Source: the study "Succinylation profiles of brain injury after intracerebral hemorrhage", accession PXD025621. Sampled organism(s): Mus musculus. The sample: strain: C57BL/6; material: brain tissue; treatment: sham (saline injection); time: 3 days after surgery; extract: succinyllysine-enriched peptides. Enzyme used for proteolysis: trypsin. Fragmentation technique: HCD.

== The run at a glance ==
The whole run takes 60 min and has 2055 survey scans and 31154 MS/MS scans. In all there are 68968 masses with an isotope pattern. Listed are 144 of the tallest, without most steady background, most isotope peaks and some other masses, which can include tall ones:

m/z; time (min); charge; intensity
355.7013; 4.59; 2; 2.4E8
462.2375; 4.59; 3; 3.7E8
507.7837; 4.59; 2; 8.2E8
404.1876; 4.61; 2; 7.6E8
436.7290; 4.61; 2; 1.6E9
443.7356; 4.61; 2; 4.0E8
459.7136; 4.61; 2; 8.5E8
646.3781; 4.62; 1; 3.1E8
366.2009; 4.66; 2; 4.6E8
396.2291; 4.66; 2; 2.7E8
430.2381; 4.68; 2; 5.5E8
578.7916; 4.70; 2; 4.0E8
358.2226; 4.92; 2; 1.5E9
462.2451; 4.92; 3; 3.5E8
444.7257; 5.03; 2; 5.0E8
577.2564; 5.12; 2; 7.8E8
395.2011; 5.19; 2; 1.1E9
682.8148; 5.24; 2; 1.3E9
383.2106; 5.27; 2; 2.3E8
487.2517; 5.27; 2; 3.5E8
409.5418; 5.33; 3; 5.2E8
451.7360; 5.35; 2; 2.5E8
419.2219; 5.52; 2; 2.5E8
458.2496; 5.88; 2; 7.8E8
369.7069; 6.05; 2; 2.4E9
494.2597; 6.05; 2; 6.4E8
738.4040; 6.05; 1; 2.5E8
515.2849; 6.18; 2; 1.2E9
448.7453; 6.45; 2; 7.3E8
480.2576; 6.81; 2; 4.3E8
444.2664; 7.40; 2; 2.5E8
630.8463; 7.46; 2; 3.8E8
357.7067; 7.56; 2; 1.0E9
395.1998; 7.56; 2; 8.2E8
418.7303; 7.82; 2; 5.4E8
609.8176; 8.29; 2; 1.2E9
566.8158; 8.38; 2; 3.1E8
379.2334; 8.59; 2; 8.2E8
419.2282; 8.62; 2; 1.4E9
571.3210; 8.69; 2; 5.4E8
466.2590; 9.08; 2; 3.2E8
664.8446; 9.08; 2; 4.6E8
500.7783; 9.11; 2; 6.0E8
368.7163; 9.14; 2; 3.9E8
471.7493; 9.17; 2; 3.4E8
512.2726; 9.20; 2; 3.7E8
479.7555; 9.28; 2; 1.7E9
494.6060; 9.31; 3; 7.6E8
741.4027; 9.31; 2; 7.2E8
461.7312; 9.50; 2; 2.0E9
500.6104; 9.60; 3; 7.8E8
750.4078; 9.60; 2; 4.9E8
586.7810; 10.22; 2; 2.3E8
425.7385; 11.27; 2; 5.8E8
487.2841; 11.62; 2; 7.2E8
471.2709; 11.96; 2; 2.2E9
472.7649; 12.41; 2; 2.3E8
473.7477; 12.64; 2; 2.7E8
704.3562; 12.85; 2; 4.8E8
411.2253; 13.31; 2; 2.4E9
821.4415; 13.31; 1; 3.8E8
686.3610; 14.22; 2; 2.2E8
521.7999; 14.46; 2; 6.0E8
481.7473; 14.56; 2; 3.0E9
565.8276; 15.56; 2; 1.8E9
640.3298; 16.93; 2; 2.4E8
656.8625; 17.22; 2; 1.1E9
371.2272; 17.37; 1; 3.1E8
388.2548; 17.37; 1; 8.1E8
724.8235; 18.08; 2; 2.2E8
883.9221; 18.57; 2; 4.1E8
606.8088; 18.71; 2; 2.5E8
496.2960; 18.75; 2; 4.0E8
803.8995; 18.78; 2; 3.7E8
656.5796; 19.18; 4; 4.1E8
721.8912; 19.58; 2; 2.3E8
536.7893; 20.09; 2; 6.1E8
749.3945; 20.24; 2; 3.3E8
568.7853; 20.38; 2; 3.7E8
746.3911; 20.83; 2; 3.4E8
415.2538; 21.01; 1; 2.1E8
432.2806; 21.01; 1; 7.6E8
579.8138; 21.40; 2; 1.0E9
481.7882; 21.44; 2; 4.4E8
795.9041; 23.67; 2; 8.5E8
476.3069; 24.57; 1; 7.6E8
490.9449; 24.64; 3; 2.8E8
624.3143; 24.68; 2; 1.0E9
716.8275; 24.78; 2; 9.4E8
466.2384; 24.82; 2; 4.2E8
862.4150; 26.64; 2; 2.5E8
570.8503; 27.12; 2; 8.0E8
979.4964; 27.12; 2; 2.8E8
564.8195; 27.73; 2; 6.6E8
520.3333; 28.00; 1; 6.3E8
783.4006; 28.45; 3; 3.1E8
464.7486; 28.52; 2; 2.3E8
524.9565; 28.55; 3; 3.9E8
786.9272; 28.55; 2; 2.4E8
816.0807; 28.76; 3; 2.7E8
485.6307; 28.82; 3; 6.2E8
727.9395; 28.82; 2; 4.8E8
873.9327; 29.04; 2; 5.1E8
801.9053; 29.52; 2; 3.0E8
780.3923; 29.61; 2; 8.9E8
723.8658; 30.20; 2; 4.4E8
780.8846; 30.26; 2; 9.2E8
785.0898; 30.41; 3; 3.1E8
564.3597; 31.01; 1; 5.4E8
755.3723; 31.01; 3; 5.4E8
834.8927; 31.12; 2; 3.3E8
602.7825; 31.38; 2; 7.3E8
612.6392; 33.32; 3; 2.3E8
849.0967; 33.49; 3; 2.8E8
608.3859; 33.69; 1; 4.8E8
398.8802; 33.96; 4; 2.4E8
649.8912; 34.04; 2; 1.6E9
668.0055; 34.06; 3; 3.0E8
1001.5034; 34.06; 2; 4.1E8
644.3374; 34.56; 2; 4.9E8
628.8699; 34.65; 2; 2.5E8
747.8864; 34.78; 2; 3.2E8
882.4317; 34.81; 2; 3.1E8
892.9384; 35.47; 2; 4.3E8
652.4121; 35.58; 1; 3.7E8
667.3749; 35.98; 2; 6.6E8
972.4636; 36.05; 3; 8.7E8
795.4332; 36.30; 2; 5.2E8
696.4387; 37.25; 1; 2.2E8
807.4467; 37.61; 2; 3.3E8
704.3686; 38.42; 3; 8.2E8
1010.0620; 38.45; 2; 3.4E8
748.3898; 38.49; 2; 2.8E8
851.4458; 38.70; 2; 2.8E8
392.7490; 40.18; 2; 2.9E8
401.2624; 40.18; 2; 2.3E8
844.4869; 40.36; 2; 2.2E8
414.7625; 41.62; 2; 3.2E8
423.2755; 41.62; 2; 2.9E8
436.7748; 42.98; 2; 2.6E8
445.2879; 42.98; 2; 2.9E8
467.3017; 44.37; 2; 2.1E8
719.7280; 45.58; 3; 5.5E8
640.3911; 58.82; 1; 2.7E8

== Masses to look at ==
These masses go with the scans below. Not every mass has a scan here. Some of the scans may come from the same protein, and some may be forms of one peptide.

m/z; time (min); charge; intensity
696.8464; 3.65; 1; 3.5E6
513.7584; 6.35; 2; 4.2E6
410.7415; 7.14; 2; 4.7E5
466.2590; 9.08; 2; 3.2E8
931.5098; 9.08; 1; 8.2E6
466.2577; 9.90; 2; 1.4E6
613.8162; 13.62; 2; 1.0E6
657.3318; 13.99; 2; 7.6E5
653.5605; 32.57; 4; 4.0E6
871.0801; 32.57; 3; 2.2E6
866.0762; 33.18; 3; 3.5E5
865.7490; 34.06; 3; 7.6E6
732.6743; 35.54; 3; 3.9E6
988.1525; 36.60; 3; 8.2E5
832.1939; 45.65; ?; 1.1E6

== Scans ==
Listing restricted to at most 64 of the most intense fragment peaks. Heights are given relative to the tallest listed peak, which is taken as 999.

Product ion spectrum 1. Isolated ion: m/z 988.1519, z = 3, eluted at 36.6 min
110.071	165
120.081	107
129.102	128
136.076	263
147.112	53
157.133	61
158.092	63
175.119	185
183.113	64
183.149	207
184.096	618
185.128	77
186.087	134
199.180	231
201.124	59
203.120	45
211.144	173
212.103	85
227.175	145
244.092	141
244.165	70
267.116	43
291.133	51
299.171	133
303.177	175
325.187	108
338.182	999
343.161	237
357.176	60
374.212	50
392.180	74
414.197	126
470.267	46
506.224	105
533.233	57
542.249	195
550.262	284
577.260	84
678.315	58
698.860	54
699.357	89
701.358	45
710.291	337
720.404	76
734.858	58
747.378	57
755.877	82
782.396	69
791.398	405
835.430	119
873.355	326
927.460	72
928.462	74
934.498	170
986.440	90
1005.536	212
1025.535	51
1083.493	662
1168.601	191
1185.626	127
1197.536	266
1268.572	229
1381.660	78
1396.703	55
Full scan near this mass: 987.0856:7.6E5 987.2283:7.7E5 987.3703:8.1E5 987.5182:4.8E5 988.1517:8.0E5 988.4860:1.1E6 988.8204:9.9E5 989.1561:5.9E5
Plausible peptides: {"IIENLHDVAYK(succ)NALANPLYC(cam)PDYR": 0.99}
Peak annotations:
110.071	165	imm. H
120.081	107	unknown
129.102	128	unknown
136.076	263	imm. Y
147.112	53	unknown
157.133	61	internal-AL-CO
158.092	63	y_1-NH3
175.119	185	y_1
183.113	64	unknown
183.149	207	internal-PL-CO
184.096	618	unknown
185.128	77	internal-AL
186.087	134	internal-NA
199.180	231	a_2
201.124	59	unknown
203.120	45	unknown
211.144	173	internal-PL
212.103	85	internal-NP
227.175	145	b_2
244.092	141	internal-EN
244.165	70	unknown
267.116	43	unknown
291.133	51	unknown
299.171	133	internal-NAL
303.177	175	unknown
325.187	108	internal-NPL
338.182	999	y_2
343.161	237	internal-K(succ)N
357.176	60	internal-IEN
374.212	50	unknown
392.180	74	internal-YK(succ)
414.197	126	internal-K(succ)NA
470.267	46	unknown
506.224	105	internal-YK(succ)N
533.233	57	y_4-NH3
542.249	195	y_8^2
550.262	284	y_4
577.260	84	internal-AYK(succ)N
678.315	58	unknown
698.860	54	b_11^2
699.357	89	b_11^2 isotope
701.358	45	unknown
710.291	337	y_5
720.404	76	b_6
734.858	58	unknown
747.378	57	unknown
755.877	82	b_12^2
782.396	69	b_13-H2O^2
791.398	405	b_13^2
835.430	119	b_7
873.355	326	y_6
927.460	72	unknown
928.462	74	unknown
934.498	170	b_8
986.440	90	y_7
1005.536	212	b_9
1025.535	51	unknown
1083.493	662	y_8
1168.601	191	b_10
1185.626	127	unknown
1197.536	266	y_9
1268.572	229	y_10
1381.660	78	y_11
1396.703	55	b_11

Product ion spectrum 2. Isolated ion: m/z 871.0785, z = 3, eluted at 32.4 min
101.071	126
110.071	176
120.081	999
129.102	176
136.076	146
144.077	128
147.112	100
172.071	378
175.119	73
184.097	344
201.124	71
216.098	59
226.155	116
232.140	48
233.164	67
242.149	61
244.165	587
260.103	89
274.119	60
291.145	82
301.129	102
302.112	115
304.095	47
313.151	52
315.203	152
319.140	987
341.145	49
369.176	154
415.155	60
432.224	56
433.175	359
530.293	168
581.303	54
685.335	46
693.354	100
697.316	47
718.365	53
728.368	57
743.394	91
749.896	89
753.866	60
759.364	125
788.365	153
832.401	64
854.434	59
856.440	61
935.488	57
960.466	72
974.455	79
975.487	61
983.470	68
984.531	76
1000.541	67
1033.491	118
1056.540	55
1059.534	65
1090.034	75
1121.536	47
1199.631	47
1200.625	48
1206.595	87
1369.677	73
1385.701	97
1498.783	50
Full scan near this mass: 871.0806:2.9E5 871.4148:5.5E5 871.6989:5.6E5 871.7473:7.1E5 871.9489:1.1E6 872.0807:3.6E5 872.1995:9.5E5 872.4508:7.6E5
Plausible peptides: {"M(ox)GK(succ)ITSEELHYFVQNHFTSAR": 0.99}
Peak annotations:
101.071	126	imm. Q
110.071	176	imm. H
120.081	999	imm. F
129.102	176	unknown
136.076	146	imm. Y
144.077	128	unknown
147.112	100	unknown
172.071	378	unknown
175.119	73	y_1
184.097	344	unknown
201.124	71	unknown
216.098	59	unknown
226.155	116	unknown
232.140	48	unknown
233.164	67	unknown
242.149	61	unknown
244.165	587	unknown
260.103	89	unknown
274.119	60	unknown
291.145	82	unknown
301.129	102	unknown
302.112	115	unknown
304.095	47	unknown
313.151	52	unknown
315.203	152	unknown
319.140	987	unknown
341.145	49	unknown
369.176	154	b_3-CH4SO
415.155	60	unknown
432.224	56	unknown
433.175	359	b_3
530.293	168	unknown
581.303	54	y_5
685.335	46	y_11^2
693.354	100	unknown
697.316	47	unknown
718.365	53	y_6
728.368	57	unknown
743.394	91	unknown
749.896	89	unknown
753.866	60	y_12^2
759.364	125	unknown
788.365	153	unknown
832.401	64	y_7
854.434	59	unknown
856.440	61	unknown
935.488	57	unknown
960.466	72	y_8
974.455	79	y_16-NH3^2
975.487	61	unknown
983.470	68	unknown
984.531	76	unknown
1000.541	67	unknown
1033.491	118	y_17^2
1056.540	55	unknown
1059.534	65	y_9
1090.034	75	y_18^2
1121.536	47	unknown
1199.631	47	unknown
1200.625	48	unknown
1206.595	87	y_10
1369.677	73	y_11
1385.701	97	unknown
1498.783	50	unknown

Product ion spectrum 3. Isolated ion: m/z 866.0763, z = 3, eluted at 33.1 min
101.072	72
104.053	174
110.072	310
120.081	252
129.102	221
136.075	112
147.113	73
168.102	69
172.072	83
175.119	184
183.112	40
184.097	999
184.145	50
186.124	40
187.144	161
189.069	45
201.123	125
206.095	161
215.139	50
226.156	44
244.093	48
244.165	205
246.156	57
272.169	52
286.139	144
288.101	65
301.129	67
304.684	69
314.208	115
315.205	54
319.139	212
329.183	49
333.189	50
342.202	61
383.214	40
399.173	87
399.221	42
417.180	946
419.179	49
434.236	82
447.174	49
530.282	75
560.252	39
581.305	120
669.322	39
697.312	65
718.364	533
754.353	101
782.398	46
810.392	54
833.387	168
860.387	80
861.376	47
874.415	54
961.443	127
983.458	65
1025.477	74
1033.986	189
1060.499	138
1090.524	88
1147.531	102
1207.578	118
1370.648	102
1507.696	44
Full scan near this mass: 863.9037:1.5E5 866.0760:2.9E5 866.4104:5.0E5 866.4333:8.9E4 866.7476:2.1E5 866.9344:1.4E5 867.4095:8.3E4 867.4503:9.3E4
Plausible peptides: {"MGK(succ)ITSEELHYFVQN(deam)HFTSAR": 0.40}
Peak annotations:
101.072	72	imm. Q
104.053	174	imm. M
110.072	310	imm. H
120.081	252	imm. F
129.102	221	unknown
136.075	112	imm. Y
147.113	73	unknown
168.102	69	unknown
172.072	83	unknown
175.119	184	y_1
183.112	40	unknown
184.097	999	unknown
184.145	50	unknown
186.124	40	unknown
187.144	161	internal-IT-CO
189.069	45	b_2
201.123	125	unknown
206.095	161	unknown
215.139	50	internal-IT
226.156	44	unknown
244.093	48	internal-QN(deam)
244.165	205	unknown
246.156	57	y_2
272.169	52	unknown
286.139	144	internal-GK(succ)
288.101	65	unknown
301.129	67	internal-HY
304.684	69	unknown
314.208	115	internal-K(succ)I-CO
315.205	54	unknown
319.139	212	unknown
329.183	49	unknown
333.189	50	y_3
342.202	61	internal-K(succ)I
383.214	40	unknown
399.173	87	b_3-H2O
399.221	42	internal-GK(succ)I
417.180	946	b_3
419.179	49	unknown
434.236	82	y_4
447.174	49	internal-TSEE
530.282	75	internal-K(succ)ITS
560.252	39	unknown
581.305	120	y_5
669.322	39	unknown
697.312	65	unknown
718.364	533	y_6
754.353	101	y_12^2
782.398	46	unknown
810.392	54	unknown
833.387	168	y_7
860.387	80	p-NH3^3
861.376	47	unknown
874.415	54	unknown
961.443	127	y_8
983.458	65	y_16^2
1025.477	74	y_17-NH3^2
1033.986	189	y_17^2
1060.499	138	unknown
1090.524	88	y_18^2
1147.531	102	unknown
1207.578	118	y_10
1370.648	102	y_11
1507.696	44	y_12

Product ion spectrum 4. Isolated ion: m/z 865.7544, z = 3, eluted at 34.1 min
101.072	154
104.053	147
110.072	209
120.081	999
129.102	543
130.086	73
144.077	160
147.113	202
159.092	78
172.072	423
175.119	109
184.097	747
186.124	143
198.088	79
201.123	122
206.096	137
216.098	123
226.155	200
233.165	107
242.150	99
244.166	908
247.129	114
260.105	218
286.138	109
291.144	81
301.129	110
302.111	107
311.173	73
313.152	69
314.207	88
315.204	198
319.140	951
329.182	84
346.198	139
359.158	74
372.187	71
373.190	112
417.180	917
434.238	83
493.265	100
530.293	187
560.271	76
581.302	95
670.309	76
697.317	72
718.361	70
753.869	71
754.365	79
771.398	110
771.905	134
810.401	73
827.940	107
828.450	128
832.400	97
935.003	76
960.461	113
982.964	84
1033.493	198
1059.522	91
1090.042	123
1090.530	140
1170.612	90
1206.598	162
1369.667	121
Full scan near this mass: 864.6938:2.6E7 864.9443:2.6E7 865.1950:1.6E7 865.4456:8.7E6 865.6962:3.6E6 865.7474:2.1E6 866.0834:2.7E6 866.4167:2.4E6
Against scan 2, this peptide measures about 15.97 Da lighter. Shared peaks include scan 2's y_7, y_8, y_9, y_10, y_11, y_12^2, y_17^2 and y_18^2.
Plausible peptides: {"MGK(succ)ITSEELHYFVQNHFTSAR": 0.90}
Peak annotations:
101.072	154	imm. Q
104.053	147	imm. M
110.072	209	imm. H
120.081	999	imm. F
129.102	543	unknown
130.086	73	unknown
144.077	160	unknown
147.113	202	unknown
159.092	78	unknown
172.072	423	unknown
175.119	109	y_1
184.097	747	unknown
186.124	143	unknown
198.088	79	unknown
201.123	122	unknown
206.096	137	unknown
216.098	123	unknown
226.155	200	unknown
233.165	107	unknown
242.150	99	unknown
244.166	908	unknown
247.129	114	unknown
260.105	218	unknown
286.138	109	unknown
291.144	81	unknown
301.129	110	unknown
302.111	107	unknown
311.173	73	unknown
313.152	69	unknown
314.207	88	unknown
315.204	198	unknown
319.140	951	unknown
329.182	84	unknown
346.198	139	unknown
359.158	74	unknown
372.187	71	unknown
373.190	112	unknown
417.180	917	b_3
434.238	83	y_4
493.265	100	unknown
530.293	187	unknown
560.271	76	unknown
581.302	95	y_5
670.309	76	unknown
697.317	72	unknown
718.361	70	y_6
753.869	71	y_12^2
754.365	79	y_12^2 isotope
771.398	110	unknown
771.905	134	unknown
810.401	73	y_13^2
827.940	107	unknown
828.450	128	unknown
832.400	97	y_7
935.003	76	unknown
960.461	113	y_8
982.964	84	y_16^2
1033.493	198	y_17^2
1059.522	91	y_9
1090.042	123	y_18^2
1090.530	140	unknown
1170.612	90	unknown
1206.598	162	y_10
1369.667	121	y_11

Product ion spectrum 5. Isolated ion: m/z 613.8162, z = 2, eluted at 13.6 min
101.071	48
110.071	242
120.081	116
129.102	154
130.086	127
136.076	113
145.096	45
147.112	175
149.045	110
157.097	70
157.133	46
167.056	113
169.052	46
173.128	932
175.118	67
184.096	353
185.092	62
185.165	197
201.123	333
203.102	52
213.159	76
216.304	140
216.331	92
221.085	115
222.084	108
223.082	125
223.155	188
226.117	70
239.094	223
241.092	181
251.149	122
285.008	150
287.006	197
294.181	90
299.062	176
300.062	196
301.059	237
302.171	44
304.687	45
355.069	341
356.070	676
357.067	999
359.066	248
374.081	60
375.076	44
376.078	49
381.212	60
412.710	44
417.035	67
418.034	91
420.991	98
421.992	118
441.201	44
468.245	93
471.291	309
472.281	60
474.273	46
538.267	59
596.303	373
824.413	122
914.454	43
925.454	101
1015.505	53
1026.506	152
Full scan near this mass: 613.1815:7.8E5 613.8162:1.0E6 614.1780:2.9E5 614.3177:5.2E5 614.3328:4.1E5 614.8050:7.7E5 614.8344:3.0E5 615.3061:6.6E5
Plausible peptides: {"SLTTK(succ)GASSFK": 0.90}
Peak annotations:
101.071	48	unknown
110.071	242	unknown
120.081	116	imm. F
129.102	154	y_1-H2O
130.086	127	y_1-NH3
136.076	113	unknown
145.096	45	unknown
147.112	175	y_1
149.045	110	unknown
157.097	70	unknown
157.133	46	unknown
167.056	113	unknown
169.052	46	unknown
173.128	932	a_2
175.118	67	unknown
184.096	353	unknown
185.092	62	unknown
185.165	197	unknown
201.123	333	b_2
203.102	52	unknown
213.159	76	unknown
216.304	140	unknown
216.331	92	unknown
221.085	115	unknown
222.084	108	unknown
223.082	125	unknown
223.155	188	unknown
226.117	70	unknown
239.094	223	unknown
241.092	181	unknown
251.149	122	unknown
285.008	150	unknown
287.006	197	unknown
294.181	90	y_2
299.062	176	unknown
300.062	196	unknown
301.059	237	unknown
302.171	44	b_3
304.687	45	unknown
355.069	341	unknown
356.070	676	unknown
357.067	999	unknown
359.066	248	unknown
374.081	60	unknown
375.076	44	unknown
376.078	49	unknown
381.212	60	y_3
412.710	44	y_7^2
417.035	67	unknown
418.034	91	unknown
420.991	98	unknown
421.992	118	unknown
441.201	44	unknown
468.245	93	y_4
471.291	309	unknown
472.281	60	unknown
474.273	46	unknown
538.267	59	unknown
596.303	373	y_6
824.413	122	y_7
914.454	43	unknown
925.454	101	y_8
1015.505	53	unknown
1026.506	152	y_9

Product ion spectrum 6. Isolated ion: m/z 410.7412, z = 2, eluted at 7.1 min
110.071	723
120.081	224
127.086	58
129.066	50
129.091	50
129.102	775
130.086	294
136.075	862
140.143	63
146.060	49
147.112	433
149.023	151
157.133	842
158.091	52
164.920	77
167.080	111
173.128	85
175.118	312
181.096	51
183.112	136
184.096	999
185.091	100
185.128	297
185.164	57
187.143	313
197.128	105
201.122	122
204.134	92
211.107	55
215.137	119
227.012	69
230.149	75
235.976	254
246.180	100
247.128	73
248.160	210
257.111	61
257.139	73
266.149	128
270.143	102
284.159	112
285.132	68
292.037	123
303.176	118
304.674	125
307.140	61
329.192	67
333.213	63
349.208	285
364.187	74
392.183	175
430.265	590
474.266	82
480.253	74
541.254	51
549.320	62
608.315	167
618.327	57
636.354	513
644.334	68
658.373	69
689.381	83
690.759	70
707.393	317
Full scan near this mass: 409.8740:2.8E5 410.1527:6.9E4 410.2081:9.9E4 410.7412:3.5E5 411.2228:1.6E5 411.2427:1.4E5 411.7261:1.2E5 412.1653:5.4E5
Plausible peptides: {"LASSLTTK": 0.99}
Peak annotations:
110.071	723	unknown
120.081	224	unknown
127.086	58	unknown
129.066	50	unknown
129.091	50	unknown
129.102	775	y_1-H2O
130.086	294	y_1-NH3
136.075	862	unknown
140.143	63	unknown
146.060	49	unknown
147.112	433	y_1
149.023	151	unknown
157.133	842	a_2
158.091	52	unknown
164.920	77	unknown
167.080	111	unknown
173.128	85	unknown
175.118	312	unknown
181.096	51	unknown
183.112	136	unknown
184.096	999	unknown
185.091	100	unknown
185.128	297	b_2
185.164	57	unknown
187.143	313	unknown
197.128	105	unknown
201.122	122	unknown
204.134	92	unknown
211.107	55	unknown
215.137	119	unknown
227.012	69	unknown
230.149	75	y_2-H2O
235.976	254	unknown
246.180	100	unknown
247.128	73	unknown
248.160	210	y_2
257.111	61	unknown
257.139	73	unknown
266.149	128	unknown
270.143	102	unknown
284.159	112	unknown
285.132	68	unknown
292.037	123	unknown
303.176	118	unknown
304.674	125	unknown
307.140	61	unknown
329.192	67	unknown
333.213	63	unknown
349.208	285	y_3
364.187	74	unknown
392.183	175	unknown
430.265	590	unknown
474.266	82	unknown
480.253	74	unknown
541.254	51	unknown
549.320	62	y_5
608.315	167	unknown
618.327	57	unknown
636.354	513	y_6
644.334	68	unknown
658.373	69	unknown
689.381	83	y_7-H2O
690.759	70	unknown
707.393	317	y_7

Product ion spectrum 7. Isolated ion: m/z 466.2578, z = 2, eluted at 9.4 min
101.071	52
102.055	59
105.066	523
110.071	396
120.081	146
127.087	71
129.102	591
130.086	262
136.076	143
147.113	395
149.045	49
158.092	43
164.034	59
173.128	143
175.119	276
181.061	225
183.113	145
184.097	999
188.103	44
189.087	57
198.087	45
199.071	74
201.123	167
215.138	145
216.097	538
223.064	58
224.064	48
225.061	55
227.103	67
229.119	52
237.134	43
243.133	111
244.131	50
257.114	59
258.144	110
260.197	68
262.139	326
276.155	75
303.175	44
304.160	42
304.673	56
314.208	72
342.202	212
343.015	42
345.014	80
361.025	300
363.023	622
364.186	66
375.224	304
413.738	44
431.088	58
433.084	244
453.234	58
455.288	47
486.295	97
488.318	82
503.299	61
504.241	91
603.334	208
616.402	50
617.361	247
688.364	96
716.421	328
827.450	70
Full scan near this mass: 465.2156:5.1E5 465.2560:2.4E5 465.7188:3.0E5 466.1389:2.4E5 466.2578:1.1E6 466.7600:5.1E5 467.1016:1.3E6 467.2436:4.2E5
Plausible peptides: {"SQLK(succ)IDK": 0.99}
Peak annotations:
101.071	52	imm. Q
102.055	59	unknown
105.066	523	unknown
110.071	396	unknown
120.081	146	unknown
127.087	71	unknown
129.102	591	y_1-H2O
130.086	262	y_1-NH3
136.076	143	unknown
147.113	395	y_1
149.045	49	unknown
158.092	43	unknown
164.034	59	unknown
173.128	143	unknown
175.119	276	unknown
181.061	225	unknown
183.113	145	unknown
184.097	999	unknown
188.103	44	a_2
189.087	57	unknown
198.087	45	b_2-H2O
199.071	74	b_2-NH3
201.123	167	unknown
215.138	145	unknown
216.097	538	b_2
223.064	58	unknown
224.064	48	unknown
225.061	55	unknown
227.103	67	unknown
229.119	52	unknown
237.134	43	unknown
243.133	111	unknown
244.131	50	y_2-H2O
257.114	59	unknown
258.144	110	unknown
260.197	68	unknown
262.139	326	y_2
276.155	75	unknown
303.175	44	unknown
304.160	42	unknown
304.673	56	unknown
314.208	72	unknown
342.202	212	unknown
343.015	42	unknown
345.014	80	unknown
361.025	300	unknown
363.023	622	unknown
364.186	66	unknown
375.224	304	y_3
413.738	44	y_6-H2O^2
431.088	58	unknown
433.084	244	unknown
453.234	58	unknown
455.288	47	internal-LK(succ)I
486.295	97	unknown
488.318	82	unknown
503.299	61	unknown
504.241	91	unknown
603.334	208	y_4
616.402	50	unknown
617.361	247	unknown
688.364	96	unknown
716.421	328	y_5
827.450	70	y_6-NH3

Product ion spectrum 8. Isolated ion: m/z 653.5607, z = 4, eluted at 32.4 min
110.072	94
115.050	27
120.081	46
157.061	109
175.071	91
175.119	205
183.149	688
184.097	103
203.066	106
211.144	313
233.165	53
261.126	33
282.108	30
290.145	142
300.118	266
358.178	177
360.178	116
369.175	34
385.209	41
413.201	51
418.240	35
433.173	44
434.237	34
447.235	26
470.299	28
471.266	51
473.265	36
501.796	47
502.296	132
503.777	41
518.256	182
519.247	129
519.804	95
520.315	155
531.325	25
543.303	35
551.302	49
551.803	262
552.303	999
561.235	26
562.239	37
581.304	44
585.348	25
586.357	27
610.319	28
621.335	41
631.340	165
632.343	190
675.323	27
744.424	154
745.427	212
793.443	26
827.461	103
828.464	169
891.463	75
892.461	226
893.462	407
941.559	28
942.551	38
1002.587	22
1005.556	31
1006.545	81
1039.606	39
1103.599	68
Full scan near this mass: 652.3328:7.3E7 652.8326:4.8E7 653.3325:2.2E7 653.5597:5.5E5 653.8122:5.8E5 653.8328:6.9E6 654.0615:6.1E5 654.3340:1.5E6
Same neutral mass as scan 2, in a different charge state and at about the same time. The peaks in common include scan 2's b_3, y_1 and y_5.
Plausible peptides: {"M(ox)GK(succ)ITSEELHYFVQNHFTSAR": 0.60}
Peak annotations:
110.072	94	imm. H
115.050	27	unknown
120.081	46	imm. F
157.061	109	unknown
175.071	91	unknown
175.119	205	y_1
183.149	688	unknown
184.097	103	unknown
203.066	106	unknown
211.144	313	unknown
233.165	53	unknown
261.126	33	unknown
282.108	30	unknown
290.145	142	unknown
300.118	266	unknown
358.178	177	unknown
360.178	116	unknown
369.175	34	b_3-CH4SO
385.209	41	unknown
413.201	51	unknown
418.240	35	unknown
433.173	44	b_3
434.237	34	y_4
447.235	26	unknown
470.299	28	unknown
471.266	51	unknown
473.265	36	unknown
501.796	47	unknown
502.296	132	unknown
503.777	41	unknown
518.256	182	unknown
519.247	129	unknown
519.804	95	unknown
520.315	155	unknown
531.325	25	unknown
543.303	35	unknown
551.302	49	unknown
551.803	262	unknown
552.303	999	unknown
561.235	26	unknown
562.239	37	unknown
581.304	44	y_5
585.348	25	unknown
586.357	27	unknown
610.319	28	unknown
621.335	41	unknown
631.340	165	unknown
632.343	190	unknown
675.323	27	unknown
744.424	154	unknown
745.427	212	unknown
793.443	26	unknown
827.461	103	unknown
828.464	169	unknown
891.463	75	unknown
892.461	226	unknown
893.462	407	unknown
941.559	28	unknown
942.551	38	unknown
1002.587	22	unknown
1005.556	31	unknown
1006.545	81	unknown
1039.606	39	unknown
1103.599	68	unknown

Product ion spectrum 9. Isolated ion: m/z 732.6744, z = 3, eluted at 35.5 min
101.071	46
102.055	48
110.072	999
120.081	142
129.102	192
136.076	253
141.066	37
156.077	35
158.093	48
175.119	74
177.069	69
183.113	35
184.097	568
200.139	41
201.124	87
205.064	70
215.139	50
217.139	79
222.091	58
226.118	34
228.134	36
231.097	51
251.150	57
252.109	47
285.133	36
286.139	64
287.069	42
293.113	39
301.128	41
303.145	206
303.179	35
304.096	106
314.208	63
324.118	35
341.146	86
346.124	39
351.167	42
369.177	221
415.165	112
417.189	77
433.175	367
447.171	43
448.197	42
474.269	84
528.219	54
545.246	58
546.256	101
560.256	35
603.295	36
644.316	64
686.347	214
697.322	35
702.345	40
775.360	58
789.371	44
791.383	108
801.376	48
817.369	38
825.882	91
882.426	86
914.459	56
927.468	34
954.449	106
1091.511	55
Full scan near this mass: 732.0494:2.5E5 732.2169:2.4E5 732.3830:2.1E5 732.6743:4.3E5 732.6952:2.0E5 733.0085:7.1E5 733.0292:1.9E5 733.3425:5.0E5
Against scan 2, the neutral mass is about 415.21 Da lighter. Shared peaks include scan 2's b_3. Shifted by that mass: that scan's y_6 to 303.145 (y_2 here), y_7 to 417.189 (y_3 here), y_8 to 545.246 (y_4 here), y_9 to 644.316 (y_5 here), y_10 to 791.383 (y_6 here).
Plausible peptides: {"M(ox)GK(succ)ITSEELHYFVQNHF": 0.90}
Peak annotations:
101.071	46	imm. Q
102.055	48	imm. E
110.072	999	imm. H
120.081	142	imm. F
129.102	192	unknown
136.076	253	imm. Y
141.066	37	b_2-CH4SO
156.077	35	unknown
158.093	48	unknown
175.119	74	unknown
177.069	69	a_2
183.113	35	unknown
184.097	568	unknown
200.139	41	internal-VQ-CO
201.124	87	unknown
205.064	70	b_2
215.139	50	internal-IT
217.139	79	unknown
222.091	58	unknown
226.118	34	unknown
228.134	36	internal-VQ
231.097	51	unknown
251.150	57	internal-LH
252.109	47	internal-NH
285.133	36	y_2-H2O
286.139	64	internal-GK(succ)
287.069	42	unknown
293.113	39	unknown
301.128	41	internal-HY
303.145	206	y_2
303.179	35	unknown
304.096	106	unknown
314.208	63	unknown
324.118	35	unknown
341.146	86	unknown
346.124	39	internal-SEE
351.167	42	unknown
369.177	221	b_3-CH4SO
415.165	112	b_3-H2O
417.189	77	y_3
433.175	367	b_3
447.171	43	internal-TSEE
448.197	42	internal-HYF
474.269	84	unknown
528.219	54	y_4-NH3
545.246	58	y_4
546.256	101	b_4
560.256	35	unknown
603.295	36	unknown
644.316	64	y_5
686.347	214	unknown
697.322	35	unknown
702.345	40	unknown
775.360	58	y_12^2
789.371	44	unknown
791.383	108	y_6
801.376	48	unknown
817.369	38	unknown
825.882	91	y_13^2
882.426	86	y_14^2
914.459	56	unknown
927.468	34	unknown
954.449	106	y_7
1091.511	55	y_8

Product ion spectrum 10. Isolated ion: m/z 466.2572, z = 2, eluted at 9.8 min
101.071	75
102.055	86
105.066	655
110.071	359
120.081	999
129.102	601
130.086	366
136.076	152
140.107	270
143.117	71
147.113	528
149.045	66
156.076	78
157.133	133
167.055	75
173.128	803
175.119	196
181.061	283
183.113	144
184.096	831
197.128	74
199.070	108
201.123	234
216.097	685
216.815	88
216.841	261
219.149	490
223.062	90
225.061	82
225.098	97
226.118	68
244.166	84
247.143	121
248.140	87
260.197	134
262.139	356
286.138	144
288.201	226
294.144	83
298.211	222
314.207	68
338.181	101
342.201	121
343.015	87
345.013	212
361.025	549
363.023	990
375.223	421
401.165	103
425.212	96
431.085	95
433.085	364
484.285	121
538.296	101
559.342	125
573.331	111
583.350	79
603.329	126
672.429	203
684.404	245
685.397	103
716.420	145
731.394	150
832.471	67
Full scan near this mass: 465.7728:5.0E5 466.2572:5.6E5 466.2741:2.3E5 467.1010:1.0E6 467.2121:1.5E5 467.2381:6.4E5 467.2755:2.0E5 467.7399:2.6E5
Same precursor as scan 7 and at about the same time. The peaks in common include that scan's b_2, y_1, y_2, y_3, y_4 and y_5.
Plausible peptides: {"SQLK(succ)IDK": 0.99}
Peak annotations:
101.071	75	imm. Q
102.055	86	unknown
105.066	655	unknown
110.071	359	unknown
120.081	999	unknown
129.102	601	y_1-H2O
130.086	366	y_1-NH3
136.076	152	unknown
140.107	270	unknown
143.117	71	unknown
147.113	528	y_1
149.045	66	unknown
156.076	78	unknown
157.133	133	unknown
167.055	75	unknown
173.128	803	unknown
175.119	196	unknown
181.061	283	unknown
183.113	144	unknown
184.096	831	unknown
197.128	74	unknown
199.070	108	b_2-NH3
201.123	234	unknown
216.097	685	b_2
216.815	88	unknown
216.841	261	unknown
219.149	490	unknown
223.062	90	unknown
225.061	82	unknown
225.098	97	unknown
226.118	68	unknown
244.166	84	unknown
247.143	121	unknown
248.140	87	unknown
260.197	134	unknown
262.139	356	y_2
286.138	144	unknown
288.201	226	unknown
294.144	83	unknown
298.211	222	unknown
314.207	68	unknown
338.181	101	unknown
342.201	121	unknown
343.015	87	unknown
345.013	212	unknown
361.025	549	unknown
363.023	990	unknown
375.223	421	y_3
401.165	103	unknown
425.212	96	unknown
431.085	95	unknown
433.085	364	unknown
484.285	121	unknown
538.296	101	unknown
559.342	125	unknown
573.331	111	unknown
583.350	79	unknown
603.329	126	y_4
672.429	203	unknown
684.404	245	unknown
685.397	103	unknown
716.420	145	y_5
731.394	150	unknown
832.471	67	unknown

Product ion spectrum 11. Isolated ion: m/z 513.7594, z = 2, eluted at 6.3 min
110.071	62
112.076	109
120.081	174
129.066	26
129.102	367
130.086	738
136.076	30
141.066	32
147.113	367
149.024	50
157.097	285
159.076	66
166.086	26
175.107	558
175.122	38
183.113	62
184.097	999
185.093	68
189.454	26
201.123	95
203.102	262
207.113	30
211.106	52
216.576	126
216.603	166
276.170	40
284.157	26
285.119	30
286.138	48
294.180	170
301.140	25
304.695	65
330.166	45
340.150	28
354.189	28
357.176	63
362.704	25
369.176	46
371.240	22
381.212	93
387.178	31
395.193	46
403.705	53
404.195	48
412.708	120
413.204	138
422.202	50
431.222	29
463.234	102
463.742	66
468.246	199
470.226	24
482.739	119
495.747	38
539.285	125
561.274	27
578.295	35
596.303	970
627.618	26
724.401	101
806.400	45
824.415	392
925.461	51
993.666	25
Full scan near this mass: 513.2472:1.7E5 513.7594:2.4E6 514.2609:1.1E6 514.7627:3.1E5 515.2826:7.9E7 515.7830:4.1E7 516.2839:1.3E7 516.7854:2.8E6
Relative to scan 5, this peptide measures about 200.11 Da lighter. Recurring here: scan 5's y_1, y_2, y_3, y_4, y_6, y_7, y_7^2 and y_8.
Plausible peptides: {"TTK(succ)GASSFK": 0.90}
Peak annotations:
110.071	62	unknown
112.076	109	unknown
120.081	174	imm. F
129.066	26	internal-GA
129.102	367	y_1-H2O
130.086	738	y_1-NH3
136.076	30	unknown
141.066	32	internal-AS-H2O
147.113	367	y_1
149.024	50	unknown
157.097	285	unknown
159.076	66	internal-AS
166.086	26	unknown
175.107	558	a_2
175.122	38	unknown
183.113	62	unknown
184.097	999	unknown
185.093	68	b_2-H2O
189.454	26	unknown
201.123	95	unknown
203.102	262	b_2
207.113	30	unknown
211.106	52	unknown
216.576	126	unknown
216.603	166	unknown
276.170	40	y_2-H2O
284.157	26	unknown
285.119	30	unknown
286.138	48	internal-K(succ)G
294.180	170	y_2
301.140	25	unknown
304.695	65	unknown
330.166	45	internal-TK(succ)
340.150	28	unknown
354.189	28	unknown
357.176	63	internal-K(succ)GA
362.704	25	unknown
369.176	46	unknown
371.240	22	unknown
381.212	93	y_3
387.178	31	unknown
395.193	46	unknown
403.705	53	y_7-H2O^2
404.195	48	y_7-NH3^2
412.708	120	y_7^2
413.204	138	b_3-H2O
422.202	50	unknown
431.222	29	unknown
463.234	102	y_8^2
463.742	66	unknown
468.246	199	y_4
470.226	24	b_4-H2O
482.739	119	unknown
495.747	38	unknown
539.285	125	y_5
561.274	27	unknown
578.295	35	y_6-H2O
596.303	970	y_6
627.618	26	unknown
724.401	101	unknown
806.400	45	y_7-H2O
824.415	392	y_7
925.461	51	y_8
993.666	25	unknown

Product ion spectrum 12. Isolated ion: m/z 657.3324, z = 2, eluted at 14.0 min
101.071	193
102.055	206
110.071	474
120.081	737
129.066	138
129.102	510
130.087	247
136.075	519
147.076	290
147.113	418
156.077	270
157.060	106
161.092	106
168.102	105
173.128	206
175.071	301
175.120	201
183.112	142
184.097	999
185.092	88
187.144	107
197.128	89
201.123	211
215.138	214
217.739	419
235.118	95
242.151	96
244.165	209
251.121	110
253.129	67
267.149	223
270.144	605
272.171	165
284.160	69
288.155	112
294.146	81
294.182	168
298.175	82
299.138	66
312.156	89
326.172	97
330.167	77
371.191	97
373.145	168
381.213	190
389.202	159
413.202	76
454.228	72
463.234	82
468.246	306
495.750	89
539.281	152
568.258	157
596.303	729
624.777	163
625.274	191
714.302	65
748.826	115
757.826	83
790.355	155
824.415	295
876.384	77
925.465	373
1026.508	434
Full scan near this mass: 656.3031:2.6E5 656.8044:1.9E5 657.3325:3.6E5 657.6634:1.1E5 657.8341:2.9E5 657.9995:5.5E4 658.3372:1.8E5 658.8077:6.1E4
Compared with scan 5, this peptide measures about 87.03 Da heavier. Recurring here: that scan's y_1, y_2, y_3, y_4, y_6, y_7, y_8 and y_9. Moved by the same mass: scan 5's b_2 to 288.155 (b_3 here), b_3 to 389.202 (b_4 here).
Plausible peptides: {"SSLTTK(succ)GASSFK": 0.90}
Peak annotations:
101.071	193	internal-GA-CO
102.055	206	unknown
110.071	474	unknown
120.081	737	imm. F
129.066	138	internal-GA
129.102	510	y_1-H2O
130.087	247	y_1-NH3
136.075	519	unknown
147.076	290	a_2
147.113	418	y_1
156.077	270	unknown
157.060	106	b_2-H2O
161.092	106	unknown
168.102	105	unknown
173.128	206	internal-SL-CO
175.071	301	b_2
175.120	201	unknown
183.112	142	internal-SL-H2O
184.097	999	unknown
185.092	88	unknown
187.144	107	internal-LT-CO
197.128	89	internal-LT-H2O
201.123	211	internal-SL
215.138	214	internal-LT
217.739	419	unknown
235.118	95	unknown
242.151	96	unknown
244.165	209	unknown
251.121	110	unknown
253.129	67	unknown
267.149	223	unknown
270.144	605	b_3-H2O
272.171	165	unknown
284.160	69	unknown
288.155	112	b_3
294.146	81	unknown
294.182	168	y_2
298.175	82	unknown
299.138	66	unknown
312.156	89	internal-TK(succ)-H2O
326.172	97	unknown
330.167	77	internal-TK(succ)
371.191	97	b_4-H2O
373.145	168	unknown
381.213	190	y_3
389.202	159	b_4
413.202	76	unknown
454.228	72	y_8-H2O^2
463.234	82	y_8^2
468.246	306	y_4
495.750	89	unknown
539.281	152	y_5
568.258	157	unknown
596.303	729	y_6
624.777	163	unknown
625.274	191	unknown
714.302	65	unknown
748.826	115	unknown
757.826	83	unknown
790.355	155	unknown
824.415	295	y_7
876.384	77	unknown
925.465	373	y_8
1026.508	434	y_9

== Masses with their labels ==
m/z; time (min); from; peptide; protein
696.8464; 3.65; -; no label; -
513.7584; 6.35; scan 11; TTK(succ)GASSFK; Uqcrc2
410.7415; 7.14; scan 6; LASSLTTK; Uqcrc2
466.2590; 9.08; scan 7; SQLK(succ)IDK; Uqcrc2
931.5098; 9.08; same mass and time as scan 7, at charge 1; SQLK(succ)IDK; Uqcrc2
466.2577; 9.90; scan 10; SQLK(succ)IDK; Uqcrc2
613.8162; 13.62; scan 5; SLTTK(succ)GASSFK; Uqcrc2
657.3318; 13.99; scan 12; SSLTTK(succ)GASSFK; Uqcrc2
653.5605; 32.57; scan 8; M(ox)GK(succ)ITSEELHYFVQNHFTSAR (uncertain); Uqcrc2, if the peptide is right
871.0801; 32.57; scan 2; M(ox)GK(succ)ITSEELHYFVQNHFTSAR; Uqcrc2
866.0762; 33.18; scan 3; MGK(succ)ITSEELHYFVQN(deam)HFTSAR (only a guess); Uqcrc2, if the peptide is right
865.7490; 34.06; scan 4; MGK(succ)ITSEELHYFVQNHFTSAR; Uqcrc2
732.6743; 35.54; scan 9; M(ox)GK(succ)ITSEELHYFVQNHF; Uqcrc2
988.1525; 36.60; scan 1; IIENLHDVAYK(succ)NALANPLYC(cam)PDYR; Uqcrc2
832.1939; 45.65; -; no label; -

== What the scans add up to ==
- Scans 1, 2, 4, 5, 6, 7, 9, 10, 11 and 12: 8 peptides of Cytochrome b-c1 complex subunit 2, mitochondrial (Uqcrc2, Q9DB77). These scans cover residues 85-98, 156-162 and 173-217 of its 453 residues. Scans 3 and 8 may belong here too.